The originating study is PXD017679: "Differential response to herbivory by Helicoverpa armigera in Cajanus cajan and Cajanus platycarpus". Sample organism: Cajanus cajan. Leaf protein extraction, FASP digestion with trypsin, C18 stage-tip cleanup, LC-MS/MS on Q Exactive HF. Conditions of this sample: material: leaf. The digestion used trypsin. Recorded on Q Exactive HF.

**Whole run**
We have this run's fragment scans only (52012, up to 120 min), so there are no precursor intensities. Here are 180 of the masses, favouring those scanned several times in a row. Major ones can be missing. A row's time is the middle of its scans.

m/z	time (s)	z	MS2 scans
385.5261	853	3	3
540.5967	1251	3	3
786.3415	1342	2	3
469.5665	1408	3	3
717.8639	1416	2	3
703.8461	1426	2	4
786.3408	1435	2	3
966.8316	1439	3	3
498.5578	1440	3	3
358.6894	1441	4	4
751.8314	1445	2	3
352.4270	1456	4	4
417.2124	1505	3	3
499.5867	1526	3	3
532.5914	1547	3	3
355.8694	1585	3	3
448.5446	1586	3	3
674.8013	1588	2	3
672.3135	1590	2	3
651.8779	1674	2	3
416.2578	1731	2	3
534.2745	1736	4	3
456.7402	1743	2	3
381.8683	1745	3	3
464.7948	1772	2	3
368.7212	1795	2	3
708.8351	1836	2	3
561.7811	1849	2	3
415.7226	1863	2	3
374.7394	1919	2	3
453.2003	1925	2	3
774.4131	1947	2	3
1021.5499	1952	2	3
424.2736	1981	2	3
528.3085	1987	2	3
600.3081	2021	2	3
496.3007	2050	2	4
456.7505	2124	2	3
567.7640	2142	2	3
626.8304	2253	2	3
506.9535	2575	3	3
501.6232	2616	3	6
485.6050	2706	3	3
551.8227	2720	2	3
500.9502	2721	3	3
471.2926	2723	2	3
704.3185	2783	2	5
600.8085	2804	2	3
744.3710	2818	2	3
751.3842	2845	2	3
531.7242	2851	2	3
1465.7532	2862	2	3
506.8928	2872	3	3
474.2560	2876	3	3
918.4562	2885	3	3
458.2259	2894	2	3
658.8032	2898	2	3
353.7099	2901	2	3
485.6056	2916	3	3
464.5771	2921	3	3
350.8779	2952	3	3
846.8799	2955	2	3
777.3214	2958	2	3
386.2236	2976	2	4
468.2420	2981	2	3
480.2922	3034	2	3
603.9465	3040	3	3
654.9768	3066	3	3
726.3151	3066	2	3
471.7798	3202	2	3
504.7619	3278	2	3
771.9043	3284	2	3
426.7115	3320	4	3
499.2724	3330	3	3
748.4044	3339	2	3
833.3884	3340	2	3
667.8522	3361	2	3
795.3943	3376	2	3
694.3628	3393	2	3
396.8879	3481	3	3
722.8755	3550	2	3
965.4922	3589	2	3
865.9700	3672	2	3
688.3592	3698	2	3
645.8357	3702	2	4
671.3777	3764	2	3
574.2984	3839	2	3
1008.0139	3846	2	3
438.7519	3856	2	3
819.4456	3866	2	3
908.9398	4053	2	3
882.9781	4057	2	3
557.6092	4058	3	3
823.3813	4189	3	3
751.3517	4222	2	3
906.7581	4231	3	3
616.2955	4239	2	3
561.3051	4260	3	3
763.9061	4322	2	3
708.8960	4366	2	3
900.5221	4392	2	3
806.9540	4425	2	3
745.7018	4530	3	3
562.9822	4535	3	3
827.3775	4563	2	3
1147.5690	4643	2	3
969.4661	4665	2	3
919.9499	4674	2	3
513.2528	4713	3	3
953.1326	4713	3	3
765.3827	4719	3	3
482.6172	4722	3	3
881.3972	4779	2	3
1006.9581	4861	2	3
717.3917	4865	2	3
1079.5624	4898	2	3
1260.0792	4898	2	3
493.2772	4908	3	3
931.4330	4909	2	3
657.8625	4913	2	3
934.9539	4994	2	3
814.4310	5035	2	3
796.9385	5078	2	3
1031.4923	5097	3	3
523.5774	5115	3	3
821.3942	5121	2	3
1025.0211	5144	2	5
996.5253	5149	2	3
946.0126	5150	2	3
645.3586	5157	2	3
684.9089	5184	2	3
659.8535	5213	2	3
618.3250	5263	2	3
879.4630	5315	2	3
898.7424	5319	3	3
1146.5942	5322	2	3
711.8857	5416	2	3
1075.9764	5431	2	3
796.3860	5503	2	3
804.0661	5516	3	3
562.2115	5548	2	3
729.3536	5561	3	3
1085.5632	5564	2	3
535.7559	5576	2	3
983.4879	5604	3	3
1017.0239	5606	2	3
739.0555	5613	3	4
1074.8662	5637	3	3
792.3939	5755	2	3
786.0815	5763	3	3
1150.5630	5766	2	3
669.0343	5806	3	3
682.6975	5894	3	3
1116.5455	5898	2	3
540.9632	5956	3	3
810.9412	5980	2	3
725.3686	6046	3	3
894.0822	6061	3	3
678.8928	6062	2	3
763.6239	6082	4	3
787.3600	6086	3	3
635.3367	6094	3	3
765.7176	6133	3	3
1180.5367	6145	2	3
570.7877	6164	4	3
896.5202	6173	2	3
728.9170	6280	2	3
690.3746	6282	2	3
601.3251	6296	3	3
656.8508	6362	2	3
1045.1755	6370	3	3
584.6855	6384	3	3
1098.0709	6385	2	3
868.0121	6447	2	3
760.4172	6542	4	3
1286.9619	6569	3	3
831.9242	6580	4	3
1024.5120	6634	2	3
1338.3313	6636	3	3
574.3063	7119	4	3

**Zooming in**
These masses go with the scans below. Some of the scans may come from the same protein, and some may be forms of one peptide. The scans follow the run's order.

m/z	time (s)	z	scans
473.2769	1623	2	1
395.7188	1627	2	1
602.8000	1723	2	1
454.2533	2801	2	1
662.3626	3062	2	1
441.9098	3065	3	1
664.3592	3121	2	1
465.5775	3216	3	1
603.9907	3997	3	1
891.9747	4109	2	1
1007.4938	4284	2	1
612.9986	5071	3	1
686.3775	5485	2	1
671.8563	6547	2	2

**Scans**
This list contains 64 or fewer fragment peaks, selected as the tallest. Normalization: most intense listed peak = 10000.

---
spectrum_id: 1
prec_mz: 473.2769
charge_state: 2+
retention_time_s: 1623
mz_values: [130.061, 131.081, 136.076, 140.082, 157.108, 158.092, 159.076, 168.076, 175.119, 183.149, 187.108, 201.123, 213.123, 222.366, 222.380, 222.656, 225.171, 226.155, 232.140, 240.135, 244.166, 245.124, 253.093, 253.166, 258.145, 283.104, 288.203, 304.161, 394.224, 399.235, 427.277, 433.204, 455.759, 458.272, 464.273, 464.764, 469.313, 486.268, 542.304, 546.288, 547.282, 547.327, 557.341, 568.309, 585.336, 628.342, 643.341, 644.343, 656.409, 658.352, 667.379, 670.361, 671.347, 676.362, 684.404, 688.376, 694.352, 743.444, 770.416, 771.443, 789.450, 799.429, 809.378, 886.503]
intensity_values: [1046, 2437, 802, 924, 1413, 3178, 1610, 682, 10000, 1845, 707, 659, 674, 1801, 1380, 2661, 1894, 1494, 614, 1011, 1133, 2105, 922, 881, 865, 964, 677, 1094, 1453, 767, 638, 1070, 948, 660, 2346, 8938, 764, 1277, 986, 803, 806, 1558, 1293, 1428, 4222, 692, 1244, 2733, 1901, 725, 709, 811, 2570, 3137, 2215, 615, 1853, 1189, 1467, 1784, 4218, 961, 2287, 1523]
Best match: RIESVVSR, secure, 99%
Fragment assignments:
m/z 175.119: y1
m/z 676.362: y6
m/z 789.450: y7
m/z 399.235: b3
m/z 486.268: b4
m/z 585.336: b5
m/z 684.404: b6
m/z 771.443: b7
m/z 157.108: y1-H2O
m/z 158.092: y1-NH3
m/z 245.124: y2-NH3
m/z 658.352: y6-H2O
m/z 253.166: b2-NH3
m/z 568.309: b5-NH3
m/z 667.379: b6-NH3
m/z 458.272: a4
m/z 557.341: a5
m/z 656.409: a6
m/z 743.444: a7
m/z 464.273: precursor-H2O++
m/z 464.764: precursor-NH3++
m/z 187.108: int SV

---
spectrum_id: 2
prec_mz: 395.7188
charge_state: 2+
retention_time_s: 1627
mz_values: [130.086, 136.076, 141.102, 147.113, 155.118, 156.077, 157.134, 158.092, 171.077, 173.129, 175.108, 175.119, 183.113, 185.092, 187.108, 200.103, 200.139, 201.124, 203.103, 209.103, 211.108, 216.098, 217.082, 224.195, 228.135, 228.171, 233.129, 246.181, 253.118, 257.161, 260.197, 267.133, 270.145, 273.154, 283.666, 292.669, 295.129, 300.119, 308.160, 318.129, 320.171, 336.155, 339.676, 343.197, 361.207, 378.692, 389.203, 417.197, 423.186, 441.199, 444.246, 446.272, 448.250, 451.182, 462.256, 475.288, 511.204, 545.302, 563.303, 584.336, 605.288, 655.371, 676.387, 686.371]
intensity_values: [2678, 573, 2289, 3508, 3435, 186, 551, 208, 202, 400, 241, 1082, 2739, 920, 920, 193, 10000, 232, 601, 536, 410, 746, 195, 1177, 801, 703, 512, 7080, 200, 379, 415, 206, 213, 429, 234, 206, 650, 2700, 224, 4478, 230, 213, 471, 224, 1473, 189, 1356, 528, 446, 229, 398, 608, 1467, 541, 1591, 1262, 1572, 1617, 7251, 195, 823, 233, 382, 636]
Best match: NITTDVK, secure, 99%
Fragment assignments:
m/z 147.113: y1
m/z 246.181: y2
m/z 361.207: y3
m/z 462.256: y4
m/z 563.303: y5
m/z 676.387: y6
m/z 228.135: b2
m/z 130.086: y1-NH3
m/z 228.171: y2-H2O
m/z 343.197: y3-H2O
m/z 444.246: y4-H2O
m/z 211.108: b2-NH3
m/z 200.139: a2
m/z 175.108: int TT-CO
m/z 185.092: int TT-H2O
m/z 203.103: int TT
m/z 217.082: int TD
m/z 300.119: int TTD-H2O
m/z 318.129: int TTD
m/z 417.197: int TTDV

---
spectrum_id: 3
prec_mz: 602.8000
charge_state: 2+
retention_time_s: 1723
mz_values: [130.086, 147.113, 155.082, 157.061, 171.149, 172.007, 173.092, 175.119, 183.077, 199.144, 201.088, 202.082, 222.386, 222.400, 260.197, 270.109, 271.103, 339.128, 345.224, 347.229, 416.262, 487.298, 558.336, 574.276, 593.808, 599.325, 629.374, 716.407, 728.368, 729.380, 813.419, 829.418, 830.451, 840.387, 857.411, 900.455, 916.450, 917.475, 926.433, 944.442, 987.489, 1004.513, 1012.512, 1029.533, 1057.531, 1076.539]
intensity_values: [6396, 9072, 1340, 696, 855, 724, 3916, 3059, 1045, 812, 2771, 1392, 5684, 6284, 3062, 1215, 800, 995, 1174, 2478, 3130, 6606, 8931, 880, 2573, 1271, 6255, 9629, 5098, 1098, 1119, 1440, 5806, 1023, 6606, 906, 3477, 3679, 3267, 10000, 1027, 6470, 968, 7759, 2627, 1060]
Best match: EASSNSAAAAGLR, secure, 99%
Fragment assignments:
m/z 175.119: y1
m/z 345.224: y3
m/z 416.262: y4
m/z 487.298: y5
m/z 558.336: y6
m/z 629.374: y7
m/z 716.407: y8
m/z 830.451: y9
m/z 917.475: y10
m/z 1004.513: y11
m/z 201.088: b2
m/z 813.419: y9-NH3
m/z 900.455: y10-NH3
m/z 987.489: y11-NH3
m/z 1057.531: y12-H2O
m/z 183.077: b2-H2O
m/z 270.109: b3-H2O
m/z 173.092: a2
m/z 202.082: int SN

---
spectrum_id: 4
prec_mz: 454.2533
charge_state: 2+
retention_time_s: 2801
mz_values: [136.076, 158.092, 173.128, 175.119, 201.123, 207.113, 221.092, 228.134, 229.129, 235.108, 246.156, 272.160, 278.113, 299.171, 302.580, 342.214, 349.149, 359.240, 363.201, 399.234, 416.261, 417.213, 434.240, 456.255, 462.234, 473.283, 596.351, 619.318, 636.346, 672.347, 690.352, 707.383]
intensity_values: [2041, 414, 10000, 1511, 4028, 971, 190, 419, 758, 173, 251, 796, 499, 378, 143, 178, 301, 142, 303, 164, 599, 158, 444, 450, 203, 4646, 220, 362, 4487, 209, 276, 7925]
Best match: SLAYGGLAR, secure, 99%
Fragment assignments:
m/z 175.119: y1
m/z 246.156: y2
m/z 359.240: y3
m/z 416.261: y4
m/z 473.283: y5
m/z 636.346: y6
m/z 707.383: y7
m/z 201.123: b2
m/z 272.160: b3
m/z 158.092: y1-NH3
m/z 229.129: y2-NH3
m/z 342.214: y3-NH3
m/z 399.234: y4-NH3
m/z 456.255: y5-NH3
m/z 619.318: y6-NH3
m/z 690.352: y7-NH3
m/z 417.213: b4-H2O
m/z 173.128: a2
m/z 207.113: int AY-CO
m/z 221.092: int YG
m/z 228.134: int GGL
m/z 235.108: int AY
m/z 278.113: int YGG
m/z 299.171: int GGLA
m/z 349.149: int AYGG
m/z 136.076: imm Y

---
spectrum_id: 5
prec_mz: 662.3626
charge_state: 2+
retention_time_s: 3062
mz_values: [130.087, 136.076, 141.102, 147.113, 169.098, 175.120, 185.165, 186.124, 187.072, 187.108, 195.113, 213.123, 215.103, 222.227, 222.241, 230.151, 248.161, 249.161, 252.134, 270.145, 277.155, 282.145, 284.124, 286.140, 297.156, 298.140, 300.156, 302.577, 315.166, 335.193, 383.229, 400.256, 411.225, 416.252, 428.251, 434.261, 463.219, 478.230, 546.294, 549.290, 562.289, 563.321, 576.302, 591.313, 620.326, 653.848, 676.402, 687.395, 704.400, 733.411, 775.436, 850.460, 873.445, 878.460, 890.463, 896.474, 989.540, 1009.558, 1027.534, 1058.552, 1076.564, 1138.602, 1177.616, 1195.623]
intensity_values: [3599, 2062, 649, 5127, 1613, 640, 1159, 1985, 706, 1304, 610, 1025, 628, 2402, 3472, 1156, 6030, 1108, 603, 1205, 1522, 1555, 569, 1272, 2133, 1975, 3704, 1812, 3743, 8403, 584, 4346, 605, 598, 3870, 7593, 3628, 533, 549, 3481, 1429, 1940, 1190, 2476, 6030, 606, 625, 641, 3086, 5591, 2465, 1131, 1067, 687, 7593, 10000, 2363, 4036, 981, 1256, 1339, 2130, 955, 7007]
Best match: KGEIYLADVSTK, secure, 99%
Fragment assignments:
m/z 147.113: y1
m/z 248.161: y2
m/z 335.193: y3
m/z 434.261: y4
m/z 549.290: y5
m/z 620.326: y6
m/z 733.411: y7
m/z 896.474: y8
m/z 1009.558: y9
m/z 1138.602: y10
m/z 1195.623: y11
m/z 186.124: b2
m/z 315.166: b3
m/z 428.251: b4
m/z 591.313: b5
m/z 704.400: b6
m/z 775.436: b7
m/z 890.463: b8
m/z 989.540: b9
m/z 1076.564: b10
m/z 1177.616: b11
m/z 130.087: y1-NH3
m/z 230.151: y2-H2O
m/z 416.252: y4-H2O
m/z 878.460: y8-H2O
m/z 169.098: b2-NH3
m/z 297.156: b3-H2O
m/z 298.140: b3-NH3
m/z 411.225: b4-NH3
m/z 873.445: b8-NH3
m/z 1058.552: b10-H2O
m/z 400.256: a4
m/z 563.321: a5
m/z 676.402: a6
m/z 653.848: precursor-NH3++
m/z 187.072: int GE
m/z 187.108: int VS
m/z 215.103: int DV
m/z 249.161: int IY-CO
m/z 277.155: int IY
m/z 282.145: int GEI-H2O
m/z 286.140: int ADV
m/z 300.156: int GEI
m/z 463.219: int GEIY
m/z 136.076: imm Y

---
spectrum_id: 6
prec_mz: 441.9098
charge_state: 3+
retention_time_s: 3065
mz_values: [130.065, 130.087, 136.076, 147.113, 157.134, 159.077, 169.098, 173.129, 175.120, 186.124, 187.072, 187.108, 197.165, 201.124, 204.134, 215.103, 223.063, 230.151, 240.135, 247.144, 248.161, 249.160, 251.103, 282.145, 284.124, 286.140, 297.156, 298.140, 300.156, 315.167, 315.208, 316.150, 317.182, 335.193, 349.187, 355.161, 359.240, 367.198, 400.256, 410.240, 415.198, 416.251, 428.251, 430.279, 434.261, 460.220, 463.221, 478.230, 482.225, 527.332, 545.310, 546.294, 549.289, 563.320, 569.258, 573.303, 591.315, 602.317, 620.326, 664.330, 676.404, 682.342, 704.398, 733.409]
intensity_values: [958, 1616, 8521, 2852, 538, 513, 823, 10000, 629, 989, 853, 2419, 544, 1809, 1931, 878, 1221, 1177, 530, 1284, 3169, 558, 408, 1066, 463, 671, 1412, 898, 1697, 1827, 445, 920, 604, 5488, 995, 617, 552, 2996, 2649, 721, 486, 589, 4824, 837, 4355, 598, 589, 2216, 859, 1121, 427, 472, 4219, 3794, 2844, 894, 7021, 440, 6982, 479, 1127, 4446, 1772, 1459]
Same neutral mass as scan 5, in a different charge state and at about the same time. Recurring here: scan 5's b6, y1, y2, y3, y4, y5, y6 and y7.
Best match: KGEIYLADVSTK, secure, 99%
Fragment assignments:
m/z 147.113: y1
m/z 248.161: y2
m/z 335.193: y3
m/z 434.261: y4
m/z 549.289: y5
m/z 620.326: y6
m/z 733.409: y7
m/z 186.124: b2
m/z 315.167: b3
m/z 428.251: b4
m/z 591.315: b5
m/z 704.398: b6
m/z 130.087: y1-NH3
m/z 230.151: y2-H2O
m/z 317.182: y3-H2O
m/z 416.251: y4-H2O
m/z 602.317: y6-H2O
m/z 169.098: b2-NH3
m/z 297.156: b3-H2O
m/z 298.140: b3-NH3
m/z 410.240: b4-H2O
m/z 573.303: b5-H2O
m/z 400.256: a4
m/z 563.320: a5
m/z 676.404: a6
m/z 159.077: int GE-CO
m/z 187.072: int GE
m/z 187.108: int VS
m/z 215.103: int DV
m/z 282.145: int GEI-H2O
m/z 286.140: int ADV
m/z 300.156: int GEI
m/z 463.221: int GEIY
m/z 136.076: imm Y

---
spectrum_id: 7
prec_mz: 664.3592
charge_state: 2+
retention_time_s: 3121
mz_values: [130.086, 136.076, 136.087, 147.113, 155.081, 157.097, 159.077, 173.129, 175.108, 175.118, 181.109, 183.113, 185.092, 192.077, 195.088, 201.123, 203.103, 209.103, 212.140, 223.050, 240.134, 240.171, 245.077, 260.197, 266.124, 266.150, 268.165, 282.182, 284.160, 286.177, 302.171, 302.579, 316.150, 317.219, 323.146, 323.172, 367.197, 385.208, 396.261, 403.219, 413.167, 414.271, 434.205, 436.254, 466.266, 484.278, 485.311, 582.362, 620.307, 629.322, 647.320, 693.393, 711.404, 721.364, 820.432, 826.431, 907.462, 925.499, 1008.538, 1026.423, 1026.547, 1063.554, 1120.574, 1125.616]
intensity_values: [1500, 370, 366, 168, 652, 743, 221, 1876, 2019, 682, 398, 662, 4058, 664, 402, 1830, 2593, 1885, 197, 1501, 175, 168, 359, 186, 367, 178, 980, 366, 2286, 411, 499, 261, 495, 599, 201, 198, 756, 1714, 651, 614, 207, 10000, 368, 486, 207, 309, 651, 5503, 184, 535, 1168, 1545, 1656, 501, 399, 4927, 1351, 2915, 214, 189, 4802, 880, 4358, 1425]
Best match: TTVTVDEPAPGLK, secure, 99%
Fragment assignments:
m/z 147.113: y1
m/z 260.197: y2
m/z 317.219: y3
m/z 414.271: y4
m/z 485.311: y5
m/z 582.362: y6
m/z 711.404: y7
m/z 826.431: y8
m/z 925.499: y9
m/z 1026.547: y10
m/z 1125.616: y11
m/z 203.103: b2
m/z 302.171: b3
m/z 403.219: b4
m/z 130.086: y1-NH3
m/z 396.261: y4-H2O
m/z 693.393: y7-H2O
m/z 1008.538: y10-H2O
m/z 185.092: b2-H2O
m/z 284.160: b3-H2O
m/z 385.208: b4-H2O
m/z 484.278: b5-H2O
m/z 175.108: a2
m/z 155.081: int PG
m/z 173.129: int TV-CO
m/z 183.113: int TV-H2O
m/z 201.123: int TV
m/z 245.077: int DE
m/z 266.150: int PAP
m/z 268.165: int PGL
m/z 316.150: int TVD
m/z 323.172: int PAPG
m/z 413.167: int DEPA
m/z 436.254: int PAPGL
Likely interfering peptide: AHGGVSVFGGVGER [z=2] - y1 175.118, b2 209.103, b3 266.124, b4 323.146, y7 721.364, y8 820.432, y9 907.462, y11 1063.554, y12 1120.574

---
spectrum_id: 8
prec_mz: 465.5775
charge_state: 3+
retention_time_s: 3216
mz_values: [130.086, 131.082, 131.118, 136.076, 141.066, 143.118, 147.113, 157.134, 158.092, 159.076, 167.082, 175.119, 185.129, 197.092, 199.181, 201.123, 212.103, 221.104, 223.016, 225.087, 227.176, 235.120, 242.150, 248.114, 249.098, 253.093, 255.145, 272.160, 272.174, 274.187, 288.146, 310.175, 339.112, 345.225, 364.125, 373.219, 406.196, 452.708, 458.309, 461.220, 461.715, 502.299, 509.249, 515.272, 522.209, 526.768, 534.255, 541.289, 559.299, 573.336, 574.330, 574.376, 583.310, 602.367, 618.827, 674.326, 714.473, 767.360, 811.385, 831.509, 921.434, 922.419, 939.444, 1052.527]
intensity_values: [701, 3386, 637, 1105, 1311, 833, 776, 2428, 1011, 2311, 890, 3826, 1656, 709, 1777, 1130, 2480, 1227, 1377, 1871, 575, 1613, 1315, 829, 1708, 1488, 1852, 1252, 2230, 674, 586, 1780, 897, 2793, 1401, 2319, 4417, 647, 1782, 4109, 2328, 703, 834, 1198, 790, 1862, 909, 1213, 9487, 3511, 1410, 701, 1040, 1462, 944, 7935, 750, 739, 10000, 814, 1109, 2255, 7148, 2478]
Best match: ASALIQHDWTPR, secure, 99%
Fragment assignments:
m/z 175.119: y1
m/z 272.174: y2
m/z 373.219: y3
m/z 559.299: y4
m/z 674.326: y5
m/z 811.385: y6
m/z 406.196: y6++
m/z 939.444: y7
m/z 1052.527: y8
m/z 526.768: y8++
m/z 583.310: y9++
m/z 618.827: y10++
m/z 159.076: b2
m/z 158.092: y1-NH3
m/z 255.145: y2-NH3
m/z 541.289: y4-H2O
m/z 921.434: y7-H2O
m/z 922.419: y7-NH3
m/z 461.220: y7-H2O++
m/z 461.715: y7-NH3++
m/z 141.066: b2-H2O
m/z 212.103: b3-H2O
m/z 131.082: a2
m/z 157.134: int AL-CO
m/z 185.129: int AL
m/z 199.181: int LI-CO
m/z 227.176: int LI
m/z 242.150: int IQ
m/z 253.093: int HD
m/z 272.160: int SAL

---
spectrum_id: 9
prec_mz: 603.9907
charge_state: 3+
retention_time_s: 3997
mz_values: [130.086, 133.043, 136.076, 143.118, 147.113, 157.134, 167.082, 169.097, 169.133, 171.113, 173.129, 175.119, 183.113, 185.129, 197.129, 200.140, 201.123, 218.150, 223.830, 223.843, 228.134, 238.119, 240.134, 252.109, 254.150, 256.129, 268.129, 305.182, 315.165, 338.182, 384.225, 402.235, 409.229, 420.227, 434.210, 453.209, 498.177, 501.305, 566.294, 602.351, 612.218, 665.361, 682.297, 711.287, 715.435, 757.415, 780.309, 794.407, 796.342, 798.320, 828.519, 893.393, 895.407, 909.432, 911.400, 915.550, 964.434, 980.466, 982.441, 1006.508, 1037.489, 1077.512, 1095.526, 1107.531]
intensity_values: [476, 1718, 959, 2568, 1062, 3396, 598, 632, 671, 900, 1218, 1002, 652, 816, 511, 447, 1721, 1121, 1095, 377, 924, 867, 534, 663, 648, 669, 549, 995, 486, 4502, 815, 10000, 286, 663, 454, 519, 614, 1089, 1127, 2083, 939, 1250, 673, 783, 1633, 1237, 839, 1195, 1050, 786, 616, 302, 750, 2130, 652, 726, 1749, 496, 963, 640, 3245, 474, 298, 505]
Best match: ALC[Carbamidomethyl]AEHNVSLLTVPSAK, secure, 99%
Fragment assignments:
m/z 147.113: y1
m/z 218.150: y2
m/z 305.182: y3
m/z 402.235: y4
m/z 501.305: y5
m/z 602.351: y6
m/z 715.435: y7
m/z 828.519: y8
m/z 915.550: y9
m/z 185.129: b2
m/z 682.297: b6
m/z 796.342: b7
m/z 895.407: b8
m/z 982.441: b9
m/z 1095.526: b10
m/z 130.086: y1-NH3
m/z 200.140: y2-H2O
m/z 201.123: y2-NH3
m/z 384.225: y4-H2O
m/z 964.434: b9-H2O
m/z 1077.512: b10-H2O
m/z 157.134: a2
m/z 169.133: int VP-CO
m/z 197.129: int VP
m/z 238.119: int PSA-H2O
m/z 252.109: int HN
m/z 256.129: int PSA
m/z 498.177: int C[Carbamidomethyl]AEH
m/z 133.043: imm C(cam)
Likely interfering peptide: GLGADEVLDYR [z=2] - b2 171.113, y1 175.119, b3 228.134, y2 338.182, y3 453.209, y4 566.294, y5 665.361, y6 794.407, y7 909.432, y8 980.466, y9 1037.489

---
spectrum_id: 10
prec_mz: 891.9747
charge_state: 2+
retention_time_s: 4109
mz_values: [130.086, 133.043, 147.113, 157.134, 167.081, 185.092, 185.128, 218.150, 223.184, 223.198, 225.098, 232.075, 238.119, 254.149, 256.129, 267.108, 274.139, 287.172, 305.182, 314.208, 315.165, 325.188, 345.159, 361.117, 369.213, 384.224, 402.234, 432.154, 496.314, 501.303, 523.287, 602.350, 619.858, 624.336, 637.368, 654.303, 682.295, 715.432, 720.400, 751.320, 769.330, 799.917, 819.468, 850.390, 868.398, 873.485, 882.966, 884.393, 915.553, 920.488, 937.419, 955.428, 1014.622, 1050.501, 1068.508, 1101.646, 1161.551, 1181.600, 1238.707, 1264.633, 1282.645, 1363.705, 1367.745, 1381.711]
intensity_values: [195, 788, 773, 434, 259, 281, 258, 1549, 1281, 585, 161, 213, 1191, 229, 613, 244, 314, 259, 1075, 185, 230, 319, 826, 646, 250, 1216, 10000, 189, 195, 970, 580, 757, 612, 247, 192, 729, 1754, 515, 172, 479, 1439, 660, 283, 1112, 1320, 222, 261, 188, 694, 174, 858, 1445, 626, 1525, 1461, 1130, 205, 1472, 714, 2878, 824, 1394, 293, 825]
Best match: ALC[Carbamidomethyl]AEHSVSLLTVPSAK, secure, 99%
Fragment assignments:
m/z 147.113: y1
m/z 218.150: y2
m/z 305.182: y3
m/z 402.234: y4
m/z 501.303: y5
m/z 602.350: y6
m/z 715.432: y7
m/z 915.553: y9
m/z 1014.622: y10
m/z 1101.646: y11
m/z 1238.707: y12
m/z 619.858: y12++
m/z 1367.745: y13
m/z 799.917: y15++
m/z 185.128: b2
m/z 345.159: b3
m/z 682.295: b6
m/z 769.330: b7
m/z 868.398: b8
m/z 955.428: b9
m/z 1068.508: b10
m/z 1181.600: b11
m/z 1282.645: b12
m/z 1381.711: b13
m/z 130.086: y1-NH3
m/z 287.172: y3-H2O
m/z 384.224: y4-H2O
m/z 751.320: b7-H2O
m/z 850.390: b8-H2O
m/z 937.419: b9-H2O
m/z 1050.501: b10-H2O
m/z 1264.633: b12-H2O
m/z 1363.705: b13-H2O
m/z 157.134: a2
m/z 654.303: a6
m/z 882.966: precursor-H2O++
m/z 167.081: int PS-H2O
m/z 185.092: int PS
m/z 225.098: int HS
m/z 232.075: int C[Carbamidomethyl]A
m/z 238.119: int PSA-H2O
m/z 256.129: int PSA
m/z 267.108: int EH
m/z 274.139: int SVS
m/z 314.208: int SLL
m/z 361.117: int C[Carbamidomethyl]AE
m/z 133.043: imm C(cam)

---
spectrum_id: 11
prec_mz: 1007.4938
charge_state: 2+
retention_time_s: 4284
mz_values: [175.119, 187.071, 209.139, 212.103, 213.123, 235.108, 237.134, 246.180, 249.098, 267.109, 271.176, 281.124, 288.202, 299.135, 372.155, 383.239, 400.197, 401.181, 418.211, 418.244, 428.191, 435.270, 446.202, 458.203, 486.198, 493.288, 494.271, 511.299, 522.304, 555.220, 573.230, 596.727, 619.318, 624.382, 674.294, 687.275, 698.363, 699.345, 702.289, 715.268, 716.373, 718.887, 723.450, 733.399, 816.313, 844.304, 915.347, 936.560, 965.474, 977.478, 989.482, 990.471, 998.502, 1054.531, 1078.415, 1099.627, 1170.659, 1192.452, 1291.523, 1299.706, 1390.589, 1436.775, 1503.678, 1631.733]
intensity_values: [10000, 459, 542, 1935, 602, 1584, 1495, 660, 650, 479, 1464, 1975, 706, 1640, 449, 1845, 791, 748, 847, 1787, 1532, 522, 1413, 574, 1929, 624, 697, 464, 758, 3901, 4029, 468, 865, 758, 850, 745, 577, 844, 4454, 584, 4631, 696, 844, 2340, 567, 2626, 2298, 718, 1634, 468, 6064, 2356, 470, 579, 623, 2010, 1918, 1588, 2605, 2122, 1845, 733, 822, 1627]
Best match: DFGEEHEAYNVVLQHVK, probable, 90%
Fragment assignments:
m/z 246.180: y2
m/z 383.239: y3
m/z 511.299: y4
m/z 624.382: y5
m/z 723.450: y6
m/z 936.560: y8
m/z 1099.627: y9
m/z 1170.659: y10
m/z 1299.706: y11
m/z 1436.775: y12
m/z 718.887: y12++
m/z 715.268: b6
m/z 844.304: b7
m/z 915.347: b8
m/z 1078.415: b9
m/z 1192.452: b10
m/z 596.727: b10++
m/z 1291.523: b11
m/z 1390.589: b12
m/z 1503.678: b13
m/z 1631.733: b14
m/z 493.288: y4-H2O
m/z 494.271: y4-NH3
m/z 235.108: a2
m/z 687.275: a6
m/z 816.313: a7

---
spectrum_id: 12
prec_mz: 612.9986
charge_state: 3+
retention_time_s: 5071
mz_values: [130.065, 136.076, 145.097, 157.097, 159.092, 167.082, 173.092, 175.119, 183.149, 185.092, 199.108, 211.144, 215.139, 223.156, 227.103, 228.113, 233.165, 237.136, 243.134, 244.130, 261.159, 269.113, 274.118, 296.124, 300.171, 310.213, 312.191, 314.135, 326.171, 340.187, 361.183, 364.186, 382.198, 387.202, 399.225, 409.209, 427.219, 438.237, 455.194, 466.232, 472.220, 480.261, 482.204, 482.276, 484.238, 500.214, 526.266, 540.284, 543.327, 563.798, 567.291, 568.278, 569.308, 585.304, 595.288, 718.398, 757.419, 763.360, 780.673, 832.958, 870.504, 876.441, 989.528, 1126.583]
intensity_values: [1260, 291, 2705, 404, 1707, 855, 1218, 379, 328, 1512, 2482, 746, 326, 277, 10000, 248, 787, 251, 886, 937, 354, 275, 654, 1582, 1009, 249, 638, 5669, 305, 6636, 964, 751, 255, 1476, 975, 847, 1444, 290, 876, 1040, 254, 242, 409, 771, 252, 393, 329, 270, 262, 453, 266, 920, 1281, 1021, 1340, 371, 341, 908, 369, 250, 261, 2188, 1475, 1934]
Best match: TAAGTPLVHILSLSDGER, secure, 99%
Fragment assignments:
m/z 175.119: y1
m/z 361.183: y3
m/z 763.360: y7
m/z 876.441: y8
m/z 989.528: y9
m/z 1126.583: y10
m/z 563.798: y10++
m/z 718.398: y13++
m/z 832.958: y16++
m/z 173.092: b2
m/z 244.130: b3
m/z 145.097: a2

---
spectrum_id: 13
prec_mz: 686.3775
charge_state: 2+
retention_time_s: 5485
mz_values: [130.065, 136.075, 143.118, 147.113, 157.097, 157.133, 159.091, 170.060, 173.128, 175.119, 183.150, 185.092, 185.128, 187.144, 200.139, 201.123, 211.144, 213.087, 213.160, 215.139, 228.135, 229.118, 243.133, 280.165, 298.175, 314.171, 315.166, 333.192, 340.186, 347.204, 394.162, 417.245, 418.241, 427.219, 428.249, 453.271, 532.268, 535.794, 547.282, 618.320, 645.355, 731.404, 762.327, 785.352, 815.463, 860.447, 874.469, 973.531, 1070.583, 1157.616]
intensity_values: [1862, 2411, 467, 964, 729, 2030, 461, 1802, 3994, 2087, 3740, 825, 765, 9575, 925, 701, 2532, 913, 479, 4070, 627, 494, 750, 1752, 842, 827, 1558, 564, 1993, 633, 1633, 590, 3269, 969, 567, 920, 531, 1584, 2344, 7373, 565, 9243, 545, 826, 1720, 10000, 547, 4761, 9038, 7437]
Best match: TLSPLELAEAATR, secure, 99%
Fragment assignments:
m/z 175.119: y1
m/z 347.204: y3
m/z 418.241: y4
m/z 547.282: y5
m/z 618.320: y6
m/z 731.404: y7
m/z 860.447: y8
m/z 973.531: y9
m/z 1070.583: y10
m/z 535.794: y10++
m/z 1157.616: y11
m/z 215.139: b2
m/z 187.144: a2
m/z 157.097: int SP-CO
m/z 157.133: int LA-CO
m/z 173.128: int LS-CO
m/z 183.150: int PL-CO
m/z 185.092: int SP
m/z 185.128: int LA
m/z 201.123: int LS
m/z 211.144: int PL
m/z 243.133: int LE
m/z 280.165: int LSP-H2O
m/z 298.175: int LSP
m/z 314.171: int ELA
m/z 340.186: int PLE
m/z 427.219: int SPLE
m/z 453.271: int PLEL

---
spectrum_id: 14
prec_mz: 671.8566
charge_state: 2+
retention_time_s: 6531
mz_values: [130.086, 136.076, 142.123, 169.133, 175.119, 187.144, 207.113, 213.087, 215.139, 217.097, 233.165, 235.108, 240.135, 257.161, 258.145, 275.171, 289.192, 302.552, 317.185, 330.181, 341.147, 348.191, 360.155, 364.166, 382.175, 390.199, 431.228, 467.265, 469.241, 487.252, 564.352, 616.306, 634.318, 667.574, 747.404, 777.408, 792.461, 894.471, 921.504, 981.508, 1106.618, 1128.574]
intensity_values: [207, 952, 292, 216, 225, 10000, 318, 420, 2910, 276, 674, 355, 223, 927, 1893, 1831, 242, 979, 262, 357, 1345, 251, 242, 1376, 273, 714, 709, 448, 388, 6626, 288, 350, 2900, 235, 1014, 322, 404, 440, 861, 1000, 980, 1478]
Best match: TIFSFIFPDQK, secure, 99%
Fragment assignments:
m/z 275.171: y2
m/z 390.199: y3
m/z 487.252: y4
m/z 634.318: y5
m/z 747.404: y6
m/z 894.471: y7
m/z 981.508: y8
m/z 1128.574: y9
m/z 215.139: b2
m/z 130.086: y1-NH3
m/z 257.161: y2-H2O
m/z 258.145: y2-NH3
m/z 469.241: y4-H2O
m/z 616.306: y5-H2O
m/z 431.228: b4-H2O
m/z 187.144: a2
m/z 207.113: int FS-CO
m/z 213.087: int PD
m/z 217.097: int FS-H2O
m/z 235.108: int FS
m/z 330.181: int IFS-H2O
m/z 341.147: int PDQ
m/z 348.191: int IFS
m/z 360.155: int FPD
m/z 364.166: int FSF-H2O
m/z 382.175: int FSF

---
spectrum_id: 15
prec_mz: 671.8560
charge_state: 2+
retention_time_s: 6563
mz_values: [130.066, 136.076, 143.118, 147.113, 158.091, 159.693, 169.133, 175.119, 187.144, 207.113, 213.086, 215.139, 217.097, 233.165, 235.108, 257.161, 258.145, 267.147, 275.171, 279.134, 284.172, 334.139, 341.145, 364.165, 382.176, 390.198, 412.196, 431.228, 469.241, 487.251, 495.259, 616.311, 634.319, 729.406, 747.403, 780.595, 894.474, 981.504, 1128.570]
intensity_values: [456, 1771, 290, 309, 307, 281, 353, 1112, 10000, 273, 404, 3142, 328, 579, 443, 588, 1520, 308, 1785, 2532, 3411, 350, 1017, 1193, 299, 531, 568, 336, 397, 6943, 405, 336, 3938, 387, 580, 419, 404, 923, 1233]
Same precursor as scan 14. Shared peaks include scan 14's y2, y3, y4, y5, y6, y7, y8 and y9.
Best match: TIFSFIFPDQK, secure, 99%
Fragment assignments:
m/z 147.113: y1
m/z 275.171: y2
m/z 390.198: y3
m/z 487.251: y4
m/z 634.319: y5
m/z 747.403: y6
m/z 894.474: y7
m/z 981.504: y8
m/z 1128.570: y9
m/z 215.139: b2
m/z 257.161: y2-H2O
m/z 258.145: y2-NH3
m/z 469.241: y4-H2O
m/z 616.311: y5-H2O
m/z 431.228: b4-H2O
m/z 187.144: a2
m/z 207.113: int FS-CO
m/z 213.086: int PD
m/z 217.097: int FS-H2O
m/z 235.108: int FS
m/z 341.145: int PDQ
m/z 364.165: int FSF-H2O
m/z 382.176: int FSF
m/z 495.259: int IFSF

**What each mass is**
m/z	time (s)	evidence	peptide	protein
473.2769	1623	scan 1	RIESVVSR	Endo-1,4-beta-xylanase (A0A151U7J9)
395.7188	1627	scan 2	NITTDVK	Mitochondrial outer membrane protein porin of 36 kDa (A0A151SX94)
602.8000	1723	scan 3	EASSNSAAAAGLR	DNA gyrase subunit A, chloroplastic/mitochondrial (A0A151RWL3)
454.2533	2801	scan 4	SLAYGGLAR	40S ribosomal protein S12 (A0A151S5E9)
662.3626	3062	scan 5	KGEIYLADVSTK	Mitochondrial outer membrane protein porin of 36 kDa (A0A151SX94)
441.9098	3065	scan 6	KGEIYLADVSTK	Mitochondrial outer membrane protein porin of 36 kDa (A0A151SX94)
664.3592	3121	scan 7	TTVTVDEPAPGLK	Mitochondrial outer membrane protein porin of 36 kDa (A0A151SX94)
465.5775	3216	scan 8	ASALIQHDWTPR	Mitochondrial outer membrane protein porin of 36 kDa (A0A151SX94)
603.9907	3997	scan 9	ALC[Carbamidomethyl]AEHNVSLLTVPSAK	40S ribosomal protein S12 (A0A151S5E9)
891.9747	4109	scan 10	ALC[Carbamidomethyl]AEHSVSLLTVPSAK	a variant or close relative of 40S ribosomal protein S12 (A0A151S5E9)
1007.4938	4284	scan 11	DFGEEHEAYNVVLQHVK	40S ribosomal protein S12 (A0A151S5E9)
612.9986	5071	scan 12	TAAGTPLVHILSLSDGER	DNA gyrase subunit A, chloroplastic/mitochondrial (A0A151RWL3)
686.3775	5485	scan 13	TLSPLELAEAATR	Endo-1,4-beta-xylanase (A0A151U7J9)
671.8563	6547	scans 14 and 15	TIFSFIFPDQK	Mitochondrial outer membrane protein porin of 36 kDa (A0A151SX94)

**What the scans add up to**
- Scans 1 and 13: 2 peptides of Endo-1,4-beta-xylanase (KK1_007998, A0A151U7J9). These scans cover residues 210-230 of its 453 residues.
- Scans 2, 5, 6, 7, 8, 14 and 15: 5 peptides of Mitochondrial outer membrane protein porin of 36 kDa (KK1_014833, A0A151SX94). These scans cover residues 48-59, 64-70, 79-102 and 237-248 of its 399 residues.
- Scans 3 and 12: 2 peptides of DNA gyrase subunit A, chloroplastic/mitochondrial (KK1_031420, A0A151RWL3). These scans cover residues 491-503 and 672-689 of its 938 residues.
- Scans 4, 9, 10 and 11: 4 peptides of 40S ribosomal protein S12 (KK1_028254, A0A151S5E9) or of its close relatives.